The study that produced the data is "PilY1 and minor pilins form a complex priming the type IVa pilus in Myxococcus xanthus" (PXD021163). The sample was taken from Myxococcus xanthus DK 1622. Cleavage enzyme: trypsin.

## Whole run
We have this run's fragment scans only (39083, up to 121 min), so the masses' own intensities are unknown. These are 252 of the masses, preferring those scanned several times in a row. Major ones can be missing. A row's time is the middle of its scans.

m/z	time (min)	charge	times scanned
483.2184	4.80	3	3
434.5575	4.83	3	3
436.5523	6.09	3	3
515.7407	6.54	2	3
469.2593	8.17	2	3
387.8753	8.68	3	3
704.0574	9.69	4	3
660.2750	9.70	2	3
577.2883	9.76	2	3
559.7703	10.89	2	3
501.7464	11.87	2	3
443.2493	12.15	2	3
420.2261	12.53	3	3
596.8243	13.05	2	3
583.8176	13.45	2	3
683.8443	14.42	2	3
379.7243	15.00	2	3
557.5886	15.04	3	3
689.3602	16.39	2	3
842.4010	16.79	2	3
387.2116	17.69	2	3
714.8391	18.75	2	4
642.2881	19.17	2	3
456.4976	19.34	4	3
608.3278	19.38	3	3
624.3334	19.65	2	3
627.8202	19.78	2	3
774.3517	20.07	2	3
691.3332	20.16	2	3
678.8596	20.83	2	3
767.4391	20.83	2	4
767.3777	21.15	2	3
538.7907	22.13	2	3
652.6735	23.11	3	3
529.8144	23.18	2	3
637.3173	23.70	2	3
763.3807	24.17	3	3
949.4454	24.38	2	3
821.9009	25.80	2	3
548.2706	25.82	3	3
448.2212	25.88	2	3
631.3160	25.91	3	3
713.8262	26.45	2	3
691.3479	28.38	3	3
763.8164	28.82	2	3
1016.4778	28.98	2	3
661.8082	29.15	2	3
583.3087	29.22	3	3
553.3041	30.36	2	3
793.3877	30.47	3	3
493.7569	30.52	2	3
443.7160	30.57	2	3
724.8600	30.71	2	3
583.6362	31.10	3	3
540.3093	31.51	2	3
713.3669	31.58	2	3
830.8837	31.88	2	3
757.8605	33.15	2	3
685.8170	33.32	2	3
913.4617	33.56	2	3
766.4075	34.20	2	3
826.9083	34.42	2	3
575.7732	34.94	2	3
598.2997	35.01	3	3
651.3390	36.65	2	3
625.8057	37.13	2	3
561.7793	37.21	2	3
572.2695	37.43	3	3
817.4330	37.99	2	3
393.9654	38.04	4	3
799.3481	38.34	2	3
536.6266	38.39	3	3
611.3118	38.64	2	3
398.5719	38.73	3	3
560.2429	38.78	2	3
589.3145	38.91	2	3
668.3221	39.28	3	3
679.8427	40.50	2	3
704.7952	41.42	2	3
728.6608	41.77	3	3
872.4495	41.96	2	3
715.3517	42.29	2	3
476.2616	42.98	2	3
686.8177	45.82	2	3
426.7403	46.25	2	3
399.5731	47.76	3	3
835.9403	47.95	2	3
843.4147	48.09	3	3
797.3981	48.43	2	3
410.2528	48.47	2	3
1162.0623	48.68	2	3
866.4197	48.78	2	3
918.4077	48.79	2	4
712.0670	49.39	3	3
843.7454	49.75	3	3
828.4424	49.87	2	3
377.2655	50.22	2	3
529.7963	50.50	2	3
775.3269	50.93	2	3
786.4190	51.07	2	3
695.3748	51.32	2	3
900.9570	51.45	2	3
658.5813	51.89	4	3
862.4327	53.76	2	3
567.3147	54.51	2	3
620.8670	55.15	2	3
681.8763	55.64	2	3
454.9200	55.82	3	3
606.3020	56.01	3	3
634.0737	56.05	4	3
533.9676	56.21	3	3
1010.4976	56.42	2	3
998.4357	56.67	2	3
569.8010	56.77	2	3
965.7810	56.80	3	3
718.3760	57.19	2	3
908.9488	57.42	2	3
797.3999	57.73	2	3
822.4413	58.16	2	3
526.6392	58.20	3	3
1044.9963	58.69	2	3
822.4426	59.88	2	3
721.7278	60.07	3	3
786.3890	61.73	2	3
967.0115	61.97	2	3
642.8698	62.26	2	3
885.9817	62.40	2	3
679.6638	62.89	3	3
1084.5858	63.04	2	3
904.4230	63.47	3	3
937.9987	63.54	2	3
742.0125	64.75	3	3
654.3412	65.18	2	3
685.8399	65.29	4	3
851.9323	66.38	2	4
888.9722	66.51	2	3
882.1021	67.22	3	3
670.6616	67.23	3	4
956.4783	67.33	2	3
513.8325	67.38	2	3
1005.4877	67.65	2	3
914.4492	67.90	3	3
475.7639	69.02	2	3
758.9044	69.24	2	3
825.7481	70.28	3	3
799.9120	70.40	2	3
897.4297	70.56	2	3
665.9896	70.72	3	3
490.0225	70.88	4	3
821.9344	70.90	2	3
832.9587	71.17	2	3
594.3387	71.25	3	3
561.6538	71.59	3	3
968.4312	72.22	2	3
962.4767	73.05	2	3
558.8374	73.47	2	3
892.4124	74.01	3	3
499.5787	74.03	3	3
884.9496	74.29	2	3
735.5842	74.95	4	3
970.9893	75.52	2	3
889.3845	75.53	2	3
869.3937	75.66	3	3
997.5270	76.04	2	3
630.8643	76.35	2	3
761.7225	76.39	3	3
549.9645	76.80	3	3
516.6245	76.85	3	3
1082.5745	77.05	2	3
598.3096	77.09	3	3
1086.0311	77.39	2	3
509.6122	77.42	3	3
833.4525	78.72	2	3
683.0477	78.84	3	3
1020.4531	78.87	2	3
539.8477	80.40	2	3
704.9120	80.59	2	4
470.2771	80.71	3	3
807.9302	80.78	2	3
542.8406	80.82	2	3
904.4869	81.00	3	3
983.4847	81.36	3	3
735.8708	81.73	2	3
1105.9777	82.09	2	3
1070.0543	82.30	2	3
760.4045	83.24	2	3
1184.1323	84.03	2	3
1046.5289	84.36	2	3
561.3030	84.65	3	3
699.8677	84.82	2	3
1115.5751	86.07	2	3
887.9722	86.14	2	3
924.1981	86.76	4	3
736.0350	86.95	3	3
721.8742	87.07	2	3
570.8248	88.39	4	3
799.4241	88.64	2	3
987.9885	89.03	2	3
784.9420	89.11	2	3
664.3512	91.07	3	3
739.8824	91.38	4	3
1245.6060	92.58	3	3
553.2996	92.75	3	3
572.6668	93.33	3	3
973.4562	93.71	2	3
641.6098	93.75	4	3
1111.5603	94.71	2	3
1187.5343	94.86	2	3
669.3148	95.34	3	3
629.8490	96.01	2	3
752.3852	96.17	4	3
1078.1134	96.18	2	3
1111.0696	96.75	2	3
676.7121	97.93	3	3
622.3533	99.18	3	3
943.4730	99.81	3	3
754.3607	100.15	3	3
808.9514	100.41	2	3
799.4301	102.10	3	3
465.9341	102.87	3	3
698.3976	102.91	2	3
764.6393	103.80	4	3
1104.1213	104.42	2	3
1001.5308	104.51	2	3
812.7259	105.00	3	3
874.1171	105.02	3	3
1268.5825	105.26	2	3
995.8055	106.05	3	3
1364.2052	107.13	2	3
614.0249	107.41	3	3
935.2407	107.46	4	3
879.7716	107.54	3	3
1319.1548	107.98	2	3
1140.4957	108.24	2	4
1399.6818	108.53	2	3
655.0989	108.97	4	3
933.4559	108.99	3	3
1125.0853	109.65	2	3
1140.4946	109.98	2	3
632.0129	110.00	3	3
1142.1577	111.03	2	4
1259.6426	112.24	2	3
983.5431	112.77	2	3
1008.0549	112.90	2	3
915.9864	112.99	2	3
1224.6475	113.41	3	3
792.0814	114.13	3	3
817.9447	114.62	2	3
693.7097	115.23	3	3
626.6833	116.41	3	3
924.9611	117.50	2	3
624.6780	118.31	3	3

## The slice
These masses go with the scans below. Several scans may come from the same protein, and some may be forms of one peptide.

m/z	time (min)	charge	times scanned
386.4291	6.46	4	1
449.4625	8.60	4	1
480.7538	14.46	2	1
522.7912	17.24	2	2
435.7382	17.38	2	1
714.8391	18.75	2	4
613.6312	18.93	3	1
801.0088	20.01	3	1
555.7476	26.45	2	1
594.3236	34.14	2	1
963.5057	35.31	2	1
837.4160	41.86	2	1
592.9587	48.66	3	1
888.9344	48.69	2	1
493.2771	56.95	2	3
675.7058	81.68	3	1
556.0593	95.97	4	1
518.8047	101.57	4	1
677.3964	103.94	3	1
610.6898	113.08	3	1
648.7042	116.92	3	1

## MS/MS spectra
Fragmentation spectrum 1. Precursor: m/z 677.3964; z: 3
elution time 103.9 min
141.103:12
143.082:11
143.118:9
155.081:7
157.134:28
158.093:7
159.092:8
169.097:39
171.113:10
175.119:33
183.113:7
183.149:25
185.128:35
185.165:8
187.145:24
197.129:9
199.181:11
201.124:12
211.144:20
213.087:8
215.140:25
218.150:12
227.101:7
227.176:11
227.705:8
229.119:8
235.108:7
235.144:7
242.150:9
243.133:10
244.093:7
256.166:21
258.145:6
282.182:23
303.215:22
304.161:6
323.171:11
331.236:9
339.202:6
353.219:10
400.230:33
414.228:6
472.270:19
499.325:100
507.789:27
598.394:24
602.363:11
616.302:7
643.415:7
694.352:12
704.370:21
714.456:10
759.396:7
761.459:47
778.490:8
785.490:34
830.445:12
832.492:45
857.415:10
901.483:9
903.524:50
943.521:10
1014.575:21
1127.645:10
Candidates:
* MKKEELLAALAAYVPALAK	0.99
From: Conserved domain protein (MXAN_2993, Q1D821)
Assignments:
m/z 201.124: y2-NH3+
m/z 218.150: y2+
m/z 256.166: int LAA
m/z 282.182: int PAL
m/z 331.236: y3+
m/z 353.219: int PALA
m/z 472.270: b8++
m/z 499.325: y5+
m/z 507.789: b9++
m/z 598.394: y6+
m/z 761.459: y7+
m/z 832.492: y8+
m/z 903.524: y9+
m/z 943.521: b8+
m/z 1014.575: b9+
m/z 1127.645: b10+

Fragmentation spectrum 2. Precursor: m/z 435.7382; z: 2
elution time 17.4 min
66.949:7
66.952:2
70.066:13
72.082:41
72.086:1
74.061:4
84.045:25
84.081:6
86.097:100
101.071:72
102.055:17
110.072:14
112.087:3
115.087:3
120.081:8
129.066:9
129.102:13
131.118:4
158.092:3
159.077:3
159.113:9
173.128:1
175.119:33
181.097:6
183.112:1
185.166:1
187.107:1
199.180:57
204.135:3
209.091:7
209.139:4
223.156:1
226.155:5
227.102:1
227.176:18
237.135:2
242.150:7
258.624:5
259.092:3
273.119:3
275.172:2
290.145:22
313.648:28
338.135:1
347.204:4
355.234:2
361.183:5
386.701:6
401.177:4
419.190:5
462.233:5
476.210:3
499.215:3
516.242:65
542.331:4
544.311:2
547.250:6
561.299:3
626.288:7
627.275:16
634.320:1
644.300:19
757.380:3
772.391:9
Candidates:
* LLQPEDR	0.99
From: Response regulator (MXAN_6627, Q1CXX8)
Assignments:
m/z 70.066: P immonium
m/z 84.045: E-H2O immonium
m/z 86.097: L/I immonium
m/z 101.071: Q immonium
m/z 102.055: E immonium
m/z 112.087: R-NH3 immonium
m/z 158.092: y1-NH3+
m/z 175.119: y1+
m/z 199.180: a2+
m/z 209.091: int PE-H2O
m/z 227.102: int PE
m/z 227.176: b2+
m/z 242.150: int LQ
m/z 258.624: y4++
m/z 273.119: y2-NH3+
m/z 290.145: y2+
m/z 313.648: y5-H2O++
m/z 355.234: b3+
m/z 401.177: y3-H2O+
m/z 419.190: y3+
m/z 499.215: y4-NH3+
m/z 516.242: y4+
m/z 626.288: y5-H2O+
m/z 627.275: y5-NH3+
m/z 644.300: y5+
m/z 757.380: y6+

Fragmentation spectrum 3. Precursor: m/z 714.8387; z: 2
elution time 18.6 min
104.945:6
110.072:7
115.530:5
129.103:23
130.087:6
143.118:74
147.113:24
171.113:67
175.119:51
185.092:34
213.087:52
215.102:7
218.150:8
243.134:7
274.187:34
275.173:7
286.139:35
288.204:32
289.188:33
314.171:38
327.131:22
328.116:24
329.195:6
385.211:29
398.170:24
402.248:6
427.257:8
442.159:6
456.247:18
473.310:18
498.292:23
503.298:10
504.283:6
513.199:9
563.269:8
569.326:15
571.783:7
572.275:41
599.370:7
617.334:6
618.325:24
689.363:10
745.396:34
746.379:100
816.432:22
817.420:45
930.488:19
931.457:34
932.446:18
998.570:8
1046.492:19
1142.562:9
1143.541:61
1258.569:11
Candidates: none found

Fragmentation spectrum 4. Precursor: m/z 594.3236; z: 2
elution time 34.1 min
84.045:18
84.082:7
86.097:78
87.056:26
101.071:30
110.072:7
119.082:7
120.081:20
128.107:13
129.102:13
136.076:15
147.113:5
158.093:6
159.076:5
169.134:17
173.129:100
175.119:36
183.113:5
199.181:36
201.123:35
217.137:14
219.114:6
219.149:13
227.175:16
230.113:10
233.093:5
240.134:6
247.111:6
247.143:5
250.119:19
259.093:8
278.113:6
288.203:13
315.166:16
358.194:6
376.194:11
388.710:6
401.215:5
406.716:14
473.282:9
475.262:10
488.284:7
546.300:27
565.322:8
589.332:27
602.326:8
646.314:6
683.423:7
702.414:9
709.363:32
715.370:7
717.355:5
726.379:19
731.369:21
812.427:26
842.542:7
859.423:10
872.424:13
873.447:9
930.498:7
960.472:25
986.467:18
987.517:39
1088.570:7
Candidates:
* VTGGGNITAEIR	0.99
From: Response regulator (MXAN_6627, Q1CXX8)
Assignments:
m/z 84.045: E-H2O immonium
m/z 86.097: L/I immonium
m/z 87.056: N immonium
m/z 158.093: y1-NH3+
m/z 173.129: a2+
m/z 175.119: y1+
m/z 183.113: b2-H2O+
m/z 201.123: b2+
m/z 240.134: b3-H2O+
m/z 288.203: y2+
m/z 315.166: b4+
m/z 488.284: y4+
m/z 589.332: y5+
m/z 702.414: y6+
m/z 930.498: y9+
m/z 987.517: y10+
m/z 1088.570: y11+
Likely co-fragmented peptide: SLNYYAVSNR (2+, m/z 593.80): y3+ 376.194, y4+ 475.262, y5+ 546.300, y6+ 709.363, y7+ 872.424, y8+ 986.467

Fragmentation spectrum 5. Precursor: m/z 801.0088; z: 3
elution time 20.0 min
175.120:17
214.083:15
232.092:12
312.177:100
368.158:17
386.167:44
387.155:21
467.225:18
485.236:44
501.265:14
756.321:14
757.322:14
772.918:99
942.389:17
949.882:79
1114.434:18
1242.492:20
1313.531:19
Candidates:
* SSGATVPSSDAQAQGDADAEEDHR	0.90
From: Conserved domain protein (MXAN_2993, Q1D821)
Assignments:
m/z 175.120: y1+
m/z 214.083: b3-H2O+
m/z 232.092: b3+
m/z 312.177: y2+
m/z 386.167: b5-H2O+
m/z 485.236: b6-H2O+
m/z 756.321: y6+
m/z 942.389: y8+
m/z 949.882: y18++
m/z 1114.434: y10+
m/z 1242.492: y11+
m/z 1313.531: y12+

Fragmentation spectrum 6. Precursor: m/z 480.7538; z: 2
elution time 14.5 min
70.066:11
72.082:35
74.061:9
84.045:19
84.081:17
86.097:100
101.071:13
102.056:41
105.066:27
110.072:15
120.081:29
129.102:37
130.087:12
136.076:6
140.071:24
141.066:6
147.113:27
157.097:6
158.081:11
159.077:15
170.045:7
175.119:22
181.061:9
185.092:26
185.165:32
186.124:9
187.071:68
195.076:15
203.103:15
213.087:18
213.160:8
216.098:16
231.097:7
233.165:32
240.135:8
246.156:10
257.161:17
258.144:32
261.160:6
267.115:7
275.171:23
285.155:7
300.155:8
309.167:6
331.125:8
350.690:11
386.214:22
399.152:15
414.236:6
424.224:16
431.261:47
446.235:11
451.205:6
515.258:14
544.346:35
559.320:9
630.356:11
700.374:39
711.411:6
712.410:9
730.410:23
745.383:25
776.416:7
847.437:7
Candidates:
* ETGELGVQK	0.99
From: Response regulator (MXAN_6627, Q1CXX8)
Assignments:
m/z 72.082: V immonium
m/z 74.061: T immonium
m/z 84.045: E-H2O immonium
m/z 84.081: K-NH3 immonium
m/z 86.097: L/I immonium
m/z 101.071: Q immonium
m/z 102.056: a1+
m/z 129.102: y1-H2O+
m/z 130.087: y1-NH3+
m/z 147.113: y1+
m/z 203.103: a2+
m/z 213.087: b2-H2O+
m/z 231.097: b2+
m/z 257.161: y2-H2O+
m/z 258.144: y2-NH3+
m/z 275.171: y2+
m/z 285.155: int GVQ
m/z 300.155: int GEL
m/z 399.152: b4-H2O+
m/z 414.236: y4-NH3+
m/z 431.261: y4+
m/z 544.346: y5+
m/z 730.410: y7+

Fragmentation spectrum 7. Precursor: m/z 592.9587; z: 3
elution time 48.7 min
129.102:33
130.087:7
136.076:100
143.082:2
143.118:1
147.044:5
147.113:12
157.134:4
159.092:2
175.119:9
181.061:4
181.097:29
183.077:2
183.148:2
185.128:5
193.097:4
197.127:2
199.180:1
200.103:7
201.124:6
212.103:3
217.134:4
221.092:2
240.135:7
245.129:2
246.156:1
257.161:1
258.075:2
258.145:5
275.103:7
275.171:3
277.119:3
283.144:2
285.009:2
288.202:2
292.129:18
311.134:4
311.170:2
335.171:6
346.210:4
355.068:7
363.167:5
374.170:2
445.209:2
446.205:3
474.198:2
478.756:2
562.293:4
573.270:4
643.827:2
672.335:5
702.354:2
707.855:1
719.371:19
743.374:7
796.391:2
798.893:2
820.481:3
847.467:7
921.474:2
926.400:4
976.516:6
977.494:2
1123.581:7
Candidates:
* YQAAGYFEKPFEAQK	0.99
From: Response regulator (MXAN_6627, Q1CXX8)
Assignments:
m/z 129.102: y1-H2O+
m/z 130.087: y1-NH3+
m/z 136.076: Y immonium
m/z 143.082: int AA
m/z 147.113: y1+
m/z 193.097: int GY-CO
m/z 200.103: int QA
m/z 217.134: int PF-CO
m/z 221.092: int GY
m/z 245.129: int PF
m/z 257.161: y2-H2O+
m/z 258.145: y2-NH3+
m/z 275.103: b2-NH3+
m/z 275.171: y2+
m/z 277.119: int FE
m/z 292.129: b2+
m/z 335.171: a3+
m/z 346.210: y3+
m/z 363.167: b3+
m/z 374.170: int PFE
m/z 445.209: int PFEA
m/z 474.198: b5-NH3+
m/z 562.293: y9++
m/z 573.270: int PFEAQ
m/z 643.827: y10++
m/z 672.335: y11++
m/z 702.354: y6-NH3+
m/z 707.855: y12++
m/z 719.371: y6+
m/z 743.374: y13++
m/z 798.893: y14-NH3++
m/z 847.467: y7+
m/z 976.516: y8+
m/z 1123.581: y9+

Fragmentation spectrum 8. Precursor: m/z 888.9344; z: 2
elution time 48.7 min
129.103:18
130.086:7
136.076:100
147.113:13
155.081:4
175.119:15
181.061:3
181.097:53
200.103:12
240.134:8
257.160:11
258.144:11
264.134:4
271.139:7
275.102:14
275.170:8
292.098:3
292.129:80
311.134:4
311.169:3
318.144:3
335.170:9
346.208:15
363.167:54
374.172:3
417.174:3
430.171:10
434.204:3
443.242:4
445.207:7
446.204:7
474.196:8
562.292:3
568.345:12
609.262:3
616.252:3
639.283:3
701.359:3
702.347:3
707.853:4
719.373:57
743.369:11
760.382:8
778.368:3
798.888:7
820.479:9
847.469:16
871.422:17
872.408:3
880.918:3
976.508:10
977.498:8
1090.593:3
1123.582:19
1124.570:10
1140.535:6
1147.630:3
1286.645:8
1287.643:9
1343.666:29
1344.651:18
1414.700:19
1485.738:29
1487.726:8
The same neutral mass as scan 7, in a different charge state and at about the same time. Recurring here: scan 7's y3+, y6+, y7+, y8+, y9+, y9++, y12++ and y13++.
Candidates:
* YQAAGYFEKPFEAQK	0.99
From: Response regulator (MXAN_6627, Q1CXX8)
Assignments:
m/z 129.103: y1-H2O+
m/z 130.086: y1-NH3+
m/z 136.076: Y immonium
m/z 147.113: y1+
m/z 200.103: int QA
m/z 257.160: y2-H2O+
m/z 258.144: y2-NH3+
m/z 264.134: a2+
m/z 271.139: int QAA
m/z 275.102: b2-NH3+
m/z 275.170: y2+
m/z 292.129: b2+
m/z 335.170: a3+
m/z 346.208: y3+
m/z 363.167: b3+
m/z 374.172: int PFE
m/z 417.174: b4-NH3+
m/z 434.204: b4+
m/z 445.207: int PFEA
m/z 474.196: b5-NH3+
m/z 562.292: y9++
m/z 701.359: y6-H2O+
m/z 702.347: y6-NH3+
m/z 707.853: y12++
m/z 719.373: y6+
m/z 743.369: y13++
m/z 798.888: y14-NH3++
m/z 847.469: y7+
m/z 976.508: y8+
m/z 1123.582: y9+
m/z 1286.645: y10+
m/z 1287.643: y10+ isotope
m/z 1343.666: y11+
m/z 1414.700: y12+
m/z 1485.738: y13+

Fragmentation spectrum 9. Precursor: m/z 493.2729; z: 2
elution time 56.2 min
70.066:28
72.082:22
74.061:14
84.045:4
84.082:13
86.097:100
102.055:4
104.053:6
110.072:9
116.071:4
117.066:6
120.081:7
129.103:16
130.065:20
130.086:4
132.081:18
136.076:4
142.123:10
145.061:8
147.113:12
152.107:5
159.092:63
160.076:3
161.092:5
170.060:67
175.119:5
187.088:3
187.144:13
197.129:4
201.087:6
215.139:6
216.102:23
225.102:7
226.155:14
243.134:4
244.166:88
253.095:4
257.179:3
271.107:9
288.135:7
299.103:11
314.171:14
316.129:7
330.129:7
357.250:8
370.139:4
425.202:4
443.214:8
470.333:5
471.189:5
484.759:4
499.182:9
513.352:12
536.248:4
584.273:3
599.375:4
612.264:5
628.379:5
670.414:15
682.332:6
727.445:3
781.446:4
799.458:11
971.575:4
Candidates:
* WEAELLPK	0.99
From: Response regulator (MXAN_6627, Q1CXX8)
Assignments:
m/z 70.066: P immonium
m/z 84.045: E-H2O immonium
m/z 84.082: K-NH3 immonium
m/z 86.097: L/I immonium
m/z 102.055: E immonium
m/z 129.103: y1-H2O+
m/z 130.086: y1-NH3+
m/z 147.113: y1+
m/z 159.092: W immonium
m/z 201.087: int EA
m/z 215.139: int EL-CO
m/z 226.155: y2-H2O+
m/z 243.134: int EL
m/z 244.166: y2+
m/z 288.135: a2+
m/z 314.171: int AEL
m/z 316.129: b2+
m/z 330.129: int EAE
m/z 357.250: y3+
m/z 443.214: int EAEL
m/z 470.333: y4+
m/z 484.759: parent-NH3++
m/z 599.375: y5+
m/z 670.414: y6+
m/z 781.446: y7-H2O+
m/z 799.458: y7+

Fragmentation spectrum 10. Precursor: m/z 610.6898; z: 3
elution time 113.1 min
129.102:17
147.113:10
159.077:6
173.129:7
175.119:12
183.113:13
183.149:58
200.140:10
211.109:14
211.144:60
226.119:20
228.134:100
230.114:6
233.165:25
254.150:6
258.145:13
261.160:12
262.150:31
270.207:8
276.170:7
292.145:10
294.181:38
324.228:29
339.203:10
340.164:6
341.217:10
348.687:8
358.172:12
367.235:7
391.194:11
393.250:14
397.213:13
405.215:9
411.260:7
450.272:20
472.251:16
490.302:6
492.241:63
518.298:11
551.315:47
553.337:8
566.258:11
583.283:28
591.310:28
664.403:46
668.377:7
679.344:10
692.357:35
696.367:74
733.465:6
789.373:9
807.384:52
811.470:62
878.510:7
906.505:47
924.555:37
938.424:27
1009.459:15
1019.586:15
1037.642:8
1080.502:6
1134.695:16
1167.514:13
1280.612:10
Candidates:
* KDNPQLPLLFITGVFK	0.99
From: Response regulator (MXAN_6627, Q1CXX8)
Assignments:
m/z 129.102: y1-H2O+
m/z 147.113: y1+
m/z 159.077: int TG
m/z 183.149: int LP-CO
m/z 211.144: int LP
m/z 226.119: b2-H2O+
m/z 233.165: int LF-CO
m/z 258.145: int TGV
m/z 261.160: int LF
m/z 276.170: y2-H2O+
m/z 292.145: b5++
m/z 294.181: y2+
m/z 324.228: int LPL
m/z 339.203: int PQL
m/z 340.164: b3-H2O+
m/z 348.687: b6++
m/z 358.172: b3+
m/z 393.250: y3+
m/z 397.213: b7++
m/z 405.215: int TGVF
m/z 450.272: y4+
m/z 551.315: y5+
m/z 566.258: b5-NH3+
m/z 583.283: b5+
m/z 664.403: y6+
m/z 668.377: a6+
m/z 679.344: b6-NH3+
m/z 696.367: b6+
m/z 811.470: y7+
m/z 878.510: a8+
m/z 906.505: b8+
m/z 924.555: y8+
m/z 1019.586: b9+
m/z 1037.642: y9+
m/z 1134.695: y10+

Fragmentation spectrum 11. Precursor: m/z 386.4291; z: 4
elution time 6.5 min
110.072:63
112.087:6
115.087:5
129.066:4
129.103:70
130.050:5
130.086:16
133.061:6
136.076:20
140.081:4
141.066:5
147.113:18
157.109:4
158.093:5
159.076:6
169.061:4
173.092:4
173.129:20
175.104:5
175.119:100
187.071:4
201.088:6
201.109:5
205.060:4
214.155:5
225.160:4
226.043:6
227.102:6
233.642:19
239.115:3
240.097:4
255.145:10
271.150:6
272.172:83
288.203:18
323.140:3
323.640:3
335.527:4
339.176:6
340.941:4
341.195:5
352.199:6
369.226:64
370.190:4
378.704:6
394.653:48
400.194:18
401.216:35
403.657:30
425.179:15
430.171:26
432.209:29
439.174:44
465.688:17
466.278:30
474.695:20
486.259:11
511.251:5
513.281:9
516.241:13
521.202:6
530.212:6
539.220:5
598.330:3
Candidates:
* EDHATHDAAEPPPR	0.99
From: Conserved domain protein (MXAN_2993, Q1D821)
Assignments:
m/z 110.072: H immonium
m/z 112.087: R-NH3 immonium
m/z 157.109: y1-H2O+
m/z 158.093: y1-NH3+
m/z 159.076: int DA-CO
m/z 173.092: int AT
m/z 175.119: y1+
m/z 187.071: int DA
m/z 201.088: int AE
m/z 227.102: int EP
m/z 233.642: y4++
m/z 239.115: int TH
m/z 255.145: y2-NH3+
m/z 272.172: y2+
m/z 352.199: y3-NH3+
m/z 369.226: y3+
m/z 394.653: b7-H2O++
m/z 403.657: b7++
m/z 425.179: int DHAT
m/z 430.171: b8-H2O++
m/z 439.174: b8++
m/z 465.688: b9-H2O++
m/z 466.278: y4+
m/z 474.695: b9++
m/z 530.212: b10-H2O++
m/z 539.220: b10++

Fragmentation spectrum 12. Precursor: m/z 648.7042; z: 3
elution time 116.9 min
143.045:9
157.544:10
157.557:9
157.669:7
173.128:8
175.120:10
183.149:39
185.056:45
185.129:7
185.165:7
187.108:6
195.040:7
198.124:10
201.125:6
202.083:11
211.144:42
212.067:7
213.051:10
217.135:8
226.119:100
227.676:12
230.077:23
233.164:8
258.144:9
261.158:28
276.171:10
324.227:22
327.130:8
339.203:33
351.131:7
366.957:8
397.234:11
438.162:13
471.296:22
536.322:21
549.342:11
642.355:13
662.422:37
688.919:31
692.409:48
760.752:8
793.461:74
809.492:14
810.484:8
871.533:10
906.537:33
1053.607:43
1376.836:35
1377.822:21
Candidates:
* DNPQLPLLFITGVFKGGK	0.99
From: Response regulator (MXAN_6627, Q1CXX8)
Assignments:
m/z 183.149: int LP-CO
m/z 187.108: y2-NH3+
m/z 198.124: int PQ-CO
m/z 202.083: a2+
m/z 211.144: int LP
m/z 212.067: b2-H2O+
m/z 213.051: b2-NH3+
m/z 226.119: int PQ
m/z 230.077: b2+
m/z 258.144: int TGV
m/z 261.158: y3+
m/z 276.171: int FK
m/z 324.227: int LPL
m/z 327.130: b3+
m/z 339.203: int PQL
m/z 397.234: y8++
m/z 438.162: b4-NH3+
m/z 471.296: int PLLF
m/z 536.322: y5+
m/z 549.342: int PQLPL
m/z 662.422: int PQLPLL
m/z 688.919: y13++
m/z 692.409: y7+
m/z 793.461: y8+
m/z 809.492: y15++
m/z 906.537: y9+
m/z 1053.607: y10+
m/z 1376.836: y13+

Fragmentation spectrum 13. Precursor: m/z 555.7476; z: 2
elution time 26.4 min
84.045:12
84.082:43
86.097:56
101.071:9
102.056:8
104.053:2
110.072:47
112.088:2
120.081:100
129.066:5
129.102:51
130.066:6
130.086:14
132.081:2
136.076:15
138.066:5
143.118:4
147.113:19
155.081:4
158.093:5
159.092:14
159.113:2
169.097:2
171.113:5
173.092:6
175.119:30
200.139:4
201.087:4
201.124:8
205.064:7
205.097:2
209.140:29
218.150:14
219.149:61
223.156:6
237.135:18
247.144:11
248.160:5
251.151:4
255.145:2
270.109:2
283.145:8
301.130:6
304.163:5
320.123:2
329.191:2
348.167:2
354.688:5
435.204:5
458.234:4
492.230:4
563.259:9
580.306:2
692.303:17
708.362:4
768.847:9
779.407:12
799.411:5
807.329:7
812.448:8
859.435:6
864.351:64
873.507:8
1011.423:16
Candidates:
* VFGDEQMER	0.99
From: Conserved domain protein (MXAN_2993, Q1D821)
Assignments:
m/z 84.045: E-H2O immonium
m/z 101.071: Q immonium
m/z 102.056: E immonium
m/z 104.053: M immonium
m/z 112.088: R-NH3 immonium
m/z 120.081: F immonium
m/z 158.093: y1-NH3+
m/z 175.119: y1+
m/z 219.149: a2+
m/z 247.144: b2+
m/z 304.163: b3+
m/z 320.123: int FGD
m/z 435.204: y3+
m/z 563.259: y4+
m/z 692.303: y5+
m/z 807.329: b7+
m/z 864.351: y7+
m/z 1011.423: y8+

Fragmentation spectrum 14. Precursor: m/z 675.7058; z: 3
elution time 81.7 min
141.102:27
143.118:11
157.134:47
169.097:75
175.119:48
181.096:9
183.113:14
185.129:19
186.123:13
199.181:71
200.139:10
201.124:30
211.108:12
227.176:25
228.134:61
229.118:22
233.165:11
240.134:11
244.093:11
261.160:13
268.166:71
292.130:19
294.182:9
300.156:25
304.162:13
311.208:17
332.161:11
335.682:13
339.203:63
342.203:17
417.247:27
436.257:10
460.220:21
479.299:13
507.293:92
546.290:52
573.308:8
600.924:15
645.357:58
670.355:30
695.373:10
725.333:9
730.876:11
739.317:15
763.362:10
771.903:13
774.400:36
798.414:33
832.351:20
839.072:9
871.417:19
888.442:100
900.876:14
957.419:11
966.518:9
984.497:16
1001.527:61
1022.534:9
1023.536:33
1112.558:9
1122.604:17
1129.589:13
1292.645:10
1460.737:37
Candidates:
* LIPAVAPAYQLNEVELER	0.99
From: Response regulator (MXAN_6627, Q1CXX8)
Assignments:
m/z 175.119: y1+
m/z 199.181: a2+
m/z 227.176: b2+
m/z 240.134: int APA
m/z 268.166: int PAV
m/z 304.162: y2+
m/z 332.161: int PAY
m/z 339.203: int PAVA
m/z 342.203: int VEL
m/z 417.247: y3+
m/z 436.257: int PAVAP
m/z 460.220: int PAYQ
m/z 507.293: int PAVAPA
m/z 546.290: y4+
m/z 573.308: int PAYQL
m/z 645.357: y5+
m/z 730.876: y12++
m/z 774.400: y6+
m/z 871.417: y7-NH3+
m/z 888.442: y7+
m/z 984.497: y8-NH3+
m/z 1001.527: y8+
m/z 1112.558: y9-NH3+
m/z 1129.589: y9+
m/z 1292.645: y10+
m/z 1460.737: y12+

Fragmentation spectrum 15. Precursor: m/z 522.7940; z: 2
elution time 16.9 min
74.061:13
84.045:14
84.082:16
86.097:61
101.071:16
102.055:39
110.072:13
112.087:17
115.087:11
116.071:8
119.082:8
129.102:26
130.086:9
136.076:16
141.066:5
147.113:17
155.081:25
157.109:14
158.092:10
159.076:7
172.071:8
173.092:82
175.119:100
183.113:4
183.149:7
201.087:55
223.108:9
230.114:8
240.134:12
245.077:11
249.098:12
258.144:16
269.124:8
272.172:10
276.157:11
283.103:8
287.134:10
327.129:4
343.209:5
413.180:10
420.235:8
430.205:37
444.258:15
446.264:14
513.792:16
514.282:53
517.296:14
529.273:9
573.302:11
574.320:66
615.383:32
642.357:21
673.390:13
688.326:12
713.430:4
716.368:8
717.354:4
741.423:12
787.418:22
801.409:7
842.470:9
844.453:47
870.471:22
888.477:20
Candidates:
* RTGDVLVER	0.99
From: Response regulator (MXAN_6627, Q1CXX8)
Assignments:
m/z 74.061: T immonium
m/z 84.045: E-H2O immonium
m/z 86.097: L/I immonium
m/z 102.055: E immonium
m/z 112.087: R-NH3 immonium
m/z 157.109: y1-H2O+
m/z 158.092: y1-NH3+
m/z 175.119: y1+
m/z 287.134: y2-NH3+
m/z 413.180: b4-NH3+
m/z 430.205: b4+
m/z 513.792: parent-H2O++
m/z 514.282: parent-NH3++
m/z 529.273: b5+
m/z 615.383: y5+
m/z 642.357: b6+
m/z 713.430: a7+
m/z 741.423: b7+
m/z 842.470: a8+
m/z 870.471: b8+
m/z 888.477: y8+

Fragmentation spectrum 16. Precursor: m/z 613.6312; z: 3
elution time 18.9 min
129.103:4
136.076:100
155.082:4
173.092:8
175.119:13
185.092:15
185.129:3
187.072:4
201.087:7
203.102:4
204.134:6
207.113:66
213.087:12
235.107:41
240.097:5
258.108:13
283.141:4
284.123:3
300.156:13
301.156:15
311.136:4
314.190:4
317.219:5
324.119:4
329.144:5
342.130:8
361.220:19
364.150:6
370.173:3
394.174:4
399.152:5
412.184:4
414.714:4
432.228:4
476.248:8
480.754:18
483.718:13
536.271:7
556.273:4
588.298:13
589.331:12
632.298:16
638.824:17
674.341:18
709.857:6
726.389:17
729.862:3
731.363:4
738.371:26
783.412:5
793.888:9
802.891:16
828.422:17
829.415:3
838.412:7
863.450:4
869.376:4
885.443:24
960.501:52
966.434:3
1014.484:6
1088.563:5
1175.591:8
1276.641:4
Candidates:
* YAEGAATSQPHHLDVSR	0.99
From: Conserved domain protein (MXAN_2993, Q1D821)
Assignments:
m/z 136.076: Y immonium
m/z 155.082: int AT-H2O
m/z 173.092: int AT
m/z 175.119: y1+
m/z 187.072: int EG
m/z 201.087: int AE
m/z 207.113: a2+
m/z 235.107: b2+
m/z 240.097: int AEG-H2O
m/z 258.108: int AEG
m/z 329.144: int AEGA
m/z 361.220: y3+
m/z 364.150: b3+
m/z 432.228: y7++
m/z 476.248: y4+
m/z 480.754: y8++
m/z 536.271: y9-NH3++
m/z 588.298: y10++
m/z 589.331: y5+
m/z 638.824: y11++
m/z 674.341: y12++
m/z 709.857: y13++
m/z 726.389: y6+
m/z 729.862: y14-NH3++
m/z 738.371: y14++
m/z 793.888: y15-H2O++
m/z 802.891: y15++
m/z 838.412: y16++
m/z 863.450: y7+
m/z 960.501: y8+
m/z 1088.563: y9+
m/z 1175.591: y10+
m/z 1276.641: y11+
Likely co-fragmented peptide: DPEGPVGAEAER (2+, m/z 613.79): b2+ 213.087, b3+ 342.130, b4+ 399.152, y6+ 632.298, y7+ 731.363, y8+ 828.422, y9+ 885.443, y10+ 1014.484

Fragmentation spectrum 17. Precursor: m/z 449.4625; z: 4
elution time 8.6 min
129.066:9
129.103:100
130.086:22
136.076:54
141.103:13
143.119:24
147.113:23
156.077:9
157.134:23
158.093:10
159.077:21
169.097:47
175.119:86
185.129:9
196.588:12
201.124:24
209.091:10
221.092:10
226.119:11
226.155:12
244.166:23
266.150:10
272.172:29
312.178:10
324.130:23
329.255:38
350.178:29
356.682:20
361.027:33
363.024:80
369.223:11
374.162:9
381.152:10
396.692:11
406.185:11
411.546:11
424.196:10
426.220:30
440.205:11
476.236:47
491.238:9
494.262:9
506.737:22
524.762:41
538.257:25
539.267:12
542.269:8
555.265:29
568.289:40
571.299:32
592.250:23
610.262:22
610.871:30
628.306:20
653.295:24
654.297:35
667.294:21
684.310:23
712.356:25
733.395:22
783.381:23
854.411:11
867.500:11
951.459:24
Candidates:
* DAHGAGTHPPAVEENHR	0.99
From: Conserved domain protein (MXAN_2993, Q1D821)
Assignments:
m/z 158.093: y1-NH3+
m/z 159.077: a2+
m/z 175.119: y1+
m/z 266.150: int PPA
m/z 312.178: y2+
m/z 324.130: b3+
m/z 350.178: y9+++
m/z 374.162: b8++
m/z 381.152: b4+
m/z 426.220: y3+
m/z 476.236: y8++
m/z 491.238: y14+++
m/z 494.262: int PPAVE
m/z 506.737: b11++
m/z 524.762: y9++
m/z 555.265: y4+
m/z 592.250: b7-H2O+
m/z 610.262: b7+
m/z 684.310: y5+
m/z 783.381: y6+
m/z 854.411: y7+
m/z 951.459: y8+

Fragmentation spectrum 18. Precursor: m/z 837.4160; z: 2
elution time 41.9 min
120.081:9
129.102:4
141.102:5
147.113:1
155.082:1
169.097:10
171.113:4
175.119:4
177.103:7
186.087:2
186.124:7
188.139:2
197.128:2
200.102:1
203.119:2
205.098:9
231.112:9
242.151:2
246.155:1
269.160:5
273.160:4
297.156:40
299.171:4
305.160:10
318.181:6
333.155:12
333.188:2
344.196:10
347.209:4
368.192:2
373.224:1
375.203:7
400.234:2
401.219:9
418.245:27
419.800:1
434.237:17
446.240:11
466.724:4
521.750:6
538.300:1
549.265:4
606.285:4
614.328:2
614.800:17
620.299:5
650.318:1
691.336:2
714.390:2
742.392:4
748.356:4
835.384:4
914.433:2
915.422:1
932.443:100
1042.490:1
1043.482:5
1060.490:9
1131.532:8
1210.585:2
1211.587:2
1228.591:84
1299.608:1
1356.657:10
Candidates:
* GFLGAPAQPSGAADTSAR	0.99
From: Conserved domain protein (MXAN_2993, Q1D821)
Assignments:
m/z 120.081: F immonium
m/z 141.102: int AP-CO
m/z 169.097: int AP
m/z 171.113: int LG
m/z 175.119: y1+
m/z 177.103: a2+
m/z 200.102: int AQ
m/z 205.098: b2+
m/z 242.151: int LGA
m/z 246.155: y2+
m/z 297.156: int PAQ
m/z 318.181: b3+
m/z 333.188: y3+
m/z 347.209: a4+
m/z 368.192: int APAQ
m/z 375.203: b4+
m/z 418.245: a5+
m/z 434.237: y4+
m/z 446.240: b5+
m/z 466.724: y10++
m/z 521.750: y11-H2O++
m/z 549.265: y5+
m/z 606.285: y13-NH3++
m/z 614.328: b7+
m/z 614.800: y13++
m/z 620.299: y6+
m/z 650.318: y14++
m/z 691.336: y7+
m/z 714.390: a8+
m/z 742.392: b8+
m/z 748.356: y8+
m/z 835.384: y9+
m/z 914.433: y10-H2O+
m/z 915.422: y10-NH3+
m/z 932.443: y10+
m/z 1042.490: y11-H2O+
m/z 1043.482: y11-NH3+
m/z 1060.490: y11+
m/z 1131.532: y12+
m/z 1210.585: y13-H2O+
m/z 1211.587: y13-H2O+ isotope
m/z 1228.591: y13+
m/z 1356.657: y15+

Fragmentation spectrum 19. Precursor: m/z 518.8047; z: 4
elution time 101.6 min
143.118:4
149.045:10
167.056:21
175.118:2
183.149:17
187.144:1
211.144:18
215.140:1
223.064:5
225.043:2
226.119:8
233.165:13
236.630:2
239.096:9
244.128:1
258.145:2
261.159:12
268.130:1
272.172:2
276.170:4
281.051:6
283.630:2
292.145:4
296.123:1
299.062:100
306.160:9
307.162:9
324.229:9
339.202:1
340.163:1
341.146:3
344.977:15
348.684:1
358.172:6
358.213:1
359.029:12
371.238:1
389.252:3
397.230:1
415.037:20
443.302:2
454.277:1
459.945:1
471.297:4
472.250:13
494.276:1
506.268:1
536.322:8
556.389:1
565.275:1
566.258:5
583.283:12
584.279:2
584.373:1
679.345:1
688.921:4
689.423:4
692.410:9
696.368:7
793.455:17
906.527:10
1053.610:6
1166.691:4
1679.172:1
Relative to scan 12, this peptide measures about 128.10 Da heavier. The peaks in common include that scan's y3+, y5+, y7+, y8+, y8++, y9+, y10+ and y13++. Moved by the same mass: that scan's b2+ to 358.172 (b3+ here).
Candidates:
* KDNPQLPLLFITGVFKGGK	0.99
From: Response regulator (MXAN_6627, Q1CXX8)
Assignments:
m/z 226.119: b2-H2O+
m/z 244.128: b2+
m/z 258.145: int TGV
m/z 261.159: y3+
m/z 283.630: b5-NH3++
m/z 292.145: b5++
m/z 324.229: int LPL
m/z 339.202: int PQL
m/z 340.163: b3-H2O+
m/z 341.146: b3-NH3+
m/z 348.684: b6++
m/z 358.172: b3+
m/z 371.238: y4-H2O+
m/z 389.252: y4+
m/z 397.230: y8++
m/z 471.297: int PLLF
m/z 536.322: y5+
m/z 565.275: b5-H2O+
m/z 566.258: b5-NH3+
m/z 583.283: b5+
m/z 679.345: b6-NH3+
m/z 688.921: y13++
m/z 689.423: y13++ isotope
m/z 692.410: y7+
m/z 696.368: b6+
m/z 793.455: y8+
m/z 906.527: y9+
m/z 1053.610: y10+
m/z 1166.691: y11+

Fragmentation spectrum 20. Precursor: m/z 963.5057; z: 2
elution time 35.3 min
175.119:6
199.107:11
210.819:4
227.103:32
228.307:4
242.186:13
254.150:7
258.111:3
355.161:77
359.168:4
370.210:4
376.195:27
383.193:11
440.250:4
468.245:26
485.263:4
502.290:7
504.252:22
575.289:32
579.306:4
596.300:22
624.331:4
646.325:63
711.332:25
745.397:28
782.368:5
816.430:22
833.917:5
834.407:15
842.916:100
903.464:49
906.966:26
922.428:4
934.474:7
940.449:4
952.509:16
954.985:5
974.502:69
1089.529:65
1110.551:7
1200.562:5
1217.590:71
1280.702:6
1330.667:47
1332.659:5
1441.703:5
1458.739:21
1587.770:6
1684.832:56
Candidates:
* IKPEQLQDASAVAAQSNR	0.99
From: Response regulator (MXAN_6627, Q1CXX8)
Assignments:
m/z 175.119: y1+
m/z 199.107: int PE-CO
m/z 227.103: int PE
m/z 242.186: b2+
m/z 258.111: int EQ
m/z 355.161: int PEQ
m/z 359.168: y3-NH3+
m/z 370.210: int QLQ
m/z 376.195: y3+
m/z 468.245: int PEQL
m/z 504.252: y4+
m/z 575.289: y5+
m/z 596.300: int PEQLQ
m/z 646.325: y6+
m/z 711.332: int PEQLQD
m/z 745.397: y7+
m/z 816.430: y8+
m/z 833.917: y16-H2O++
m/z 834.407: y16-NH3++
m/z 842.916: y16++
m/z 903.464: y9+
m/z 906.966: y17++
m/z 952.509: b8+
m/z 954.985: parent-NH3++
m/z 974.502: y10+
m/z 1089.529: y11+
m/z 1200.562: y12-NH3+
m/z 1217.590: y12+
m/z 1330.667: y13+
m/z 1441.703: y14-NH3+
m/z 1458.739: y14+
m/z 1587.770: y15+
m/z 1684.832: y16+

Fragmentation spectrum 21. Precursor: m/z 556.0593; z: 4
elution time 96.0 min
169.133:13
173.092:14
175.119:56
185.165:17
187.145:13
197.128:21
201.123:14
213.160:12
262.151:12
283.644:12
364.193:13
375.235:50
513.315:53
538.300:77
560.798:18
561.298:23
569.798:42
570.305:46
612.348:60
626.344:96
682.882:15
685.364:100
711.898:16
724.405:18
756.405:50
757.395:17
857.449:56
Candidates:
* RGEIRDNLPSLLTAFYLSR	0.99
From: Response regulator (MXAN_6627, Q1CXX8)
Assignments:
m/z 173.092: int TA
m/z 175.119: y1+
m/z 201.123: int SL
m/z 262.151: y2+
m/z 364.193: b6++
m/z 375.235: y3+
m/z 538.300: y4+
m/z 560.798: b10-H2O++
m/z 561.298: b10-NH3++
m/z 569.798: b10++
m/z 570.305: b10++ isotope
m/z 612.348: b5+
m/z 626.344: b11++
m/z 682.882: b12++
m/z 685.364: y5+
m/z 724.405: b13-H2O++
m/z 756.405: y6+
m/z 857.449: y7+

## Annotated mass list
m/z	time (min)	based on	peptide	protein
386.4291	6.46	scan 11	EDHATHDAAEPPPR	Conserved domain protein (Q1D821)
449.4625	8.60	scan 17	DAHGAGTHPPAVEENHR	Conserved domain protein (Q1D821)
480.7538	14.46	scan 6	ETGELGVQK	Response regulator (Q1CXX8)
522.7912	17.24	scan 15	RTGDVLVER	Response regulator (Q1CXX8)
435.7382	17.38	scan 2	LLQPEDR	Response regulator (Q1CXX8)
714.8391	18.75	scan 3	unassigned	-
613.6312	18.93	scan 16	YAEGAATSQPHHLDVSR	Conserved domain protein (Q1D821)
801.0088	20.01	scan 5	SSGATVPSSDAQAQGDADAEEDHR	Conserved domain protein (Q1D821)
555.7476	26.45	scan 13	VFGDEQMER	Conserved domain protein (Q1D821)
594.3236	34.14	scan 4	VTGGGNITAEIR	Response regulator (Q1CXX8)
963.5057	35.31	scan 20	IKPEQLQDASAVAAQSNR	Response regulator (Q1CXX8)
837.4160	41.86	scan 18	GFLGAPAQPSGAADTSAR	Conserved domain protein (Q1D821)
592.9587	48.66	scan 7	YQAAGYFEKPFEAQK	Response regulator (Q1CXX8)
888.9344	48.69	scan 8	YQAAGYFEKPFEAQK	Response regulator (Q1CXX8)
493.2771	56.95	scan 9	WEAELLPK	Response regulator (Q1CXX8)
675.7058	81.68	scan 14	LIPAVAPAYQLNEVELER	Response regulator (Q1CXX8)
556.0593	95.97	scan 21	RGEIRDNLPSLLTAFYLSR	Response regulator (Q1CXX8)
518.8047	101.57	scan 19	KDNPQLPLLFITGVFKGGK	Response regulator (Q1CXX8)
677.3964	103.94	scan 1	MKKEELLAALAAYVPALAK	Conserved domain protein (Q1D821)
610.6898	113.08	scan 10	KDNPQLPLLFITGVFK	Response regulator (Q1CXX8)
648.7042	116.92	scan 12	DNPQLPLLFITGVFKGGK	Response regulator (Q1CXX8)

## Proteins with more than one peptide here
- Scans 1, 5, 11, 13, 16, 17 and 18: 7 peptides of Conserved domain protein (MXAN_2993, Q1D821). These scans cover residues 29-47, 274-282, 578-594, 662-679, 688-704, 712-735 and 762-775 of its 784 residues.
- Scans 2, 4, 6, 7, 8, 9, 10, 12, 14, 15, 19, 20 and 21: 12 peptides of Response regulator (MXAN_6627, Q1CXX8). These scans cover residues 101-119, 128-142, 192-203, 241-268, 304-330 and 400-432 of its 470 residues.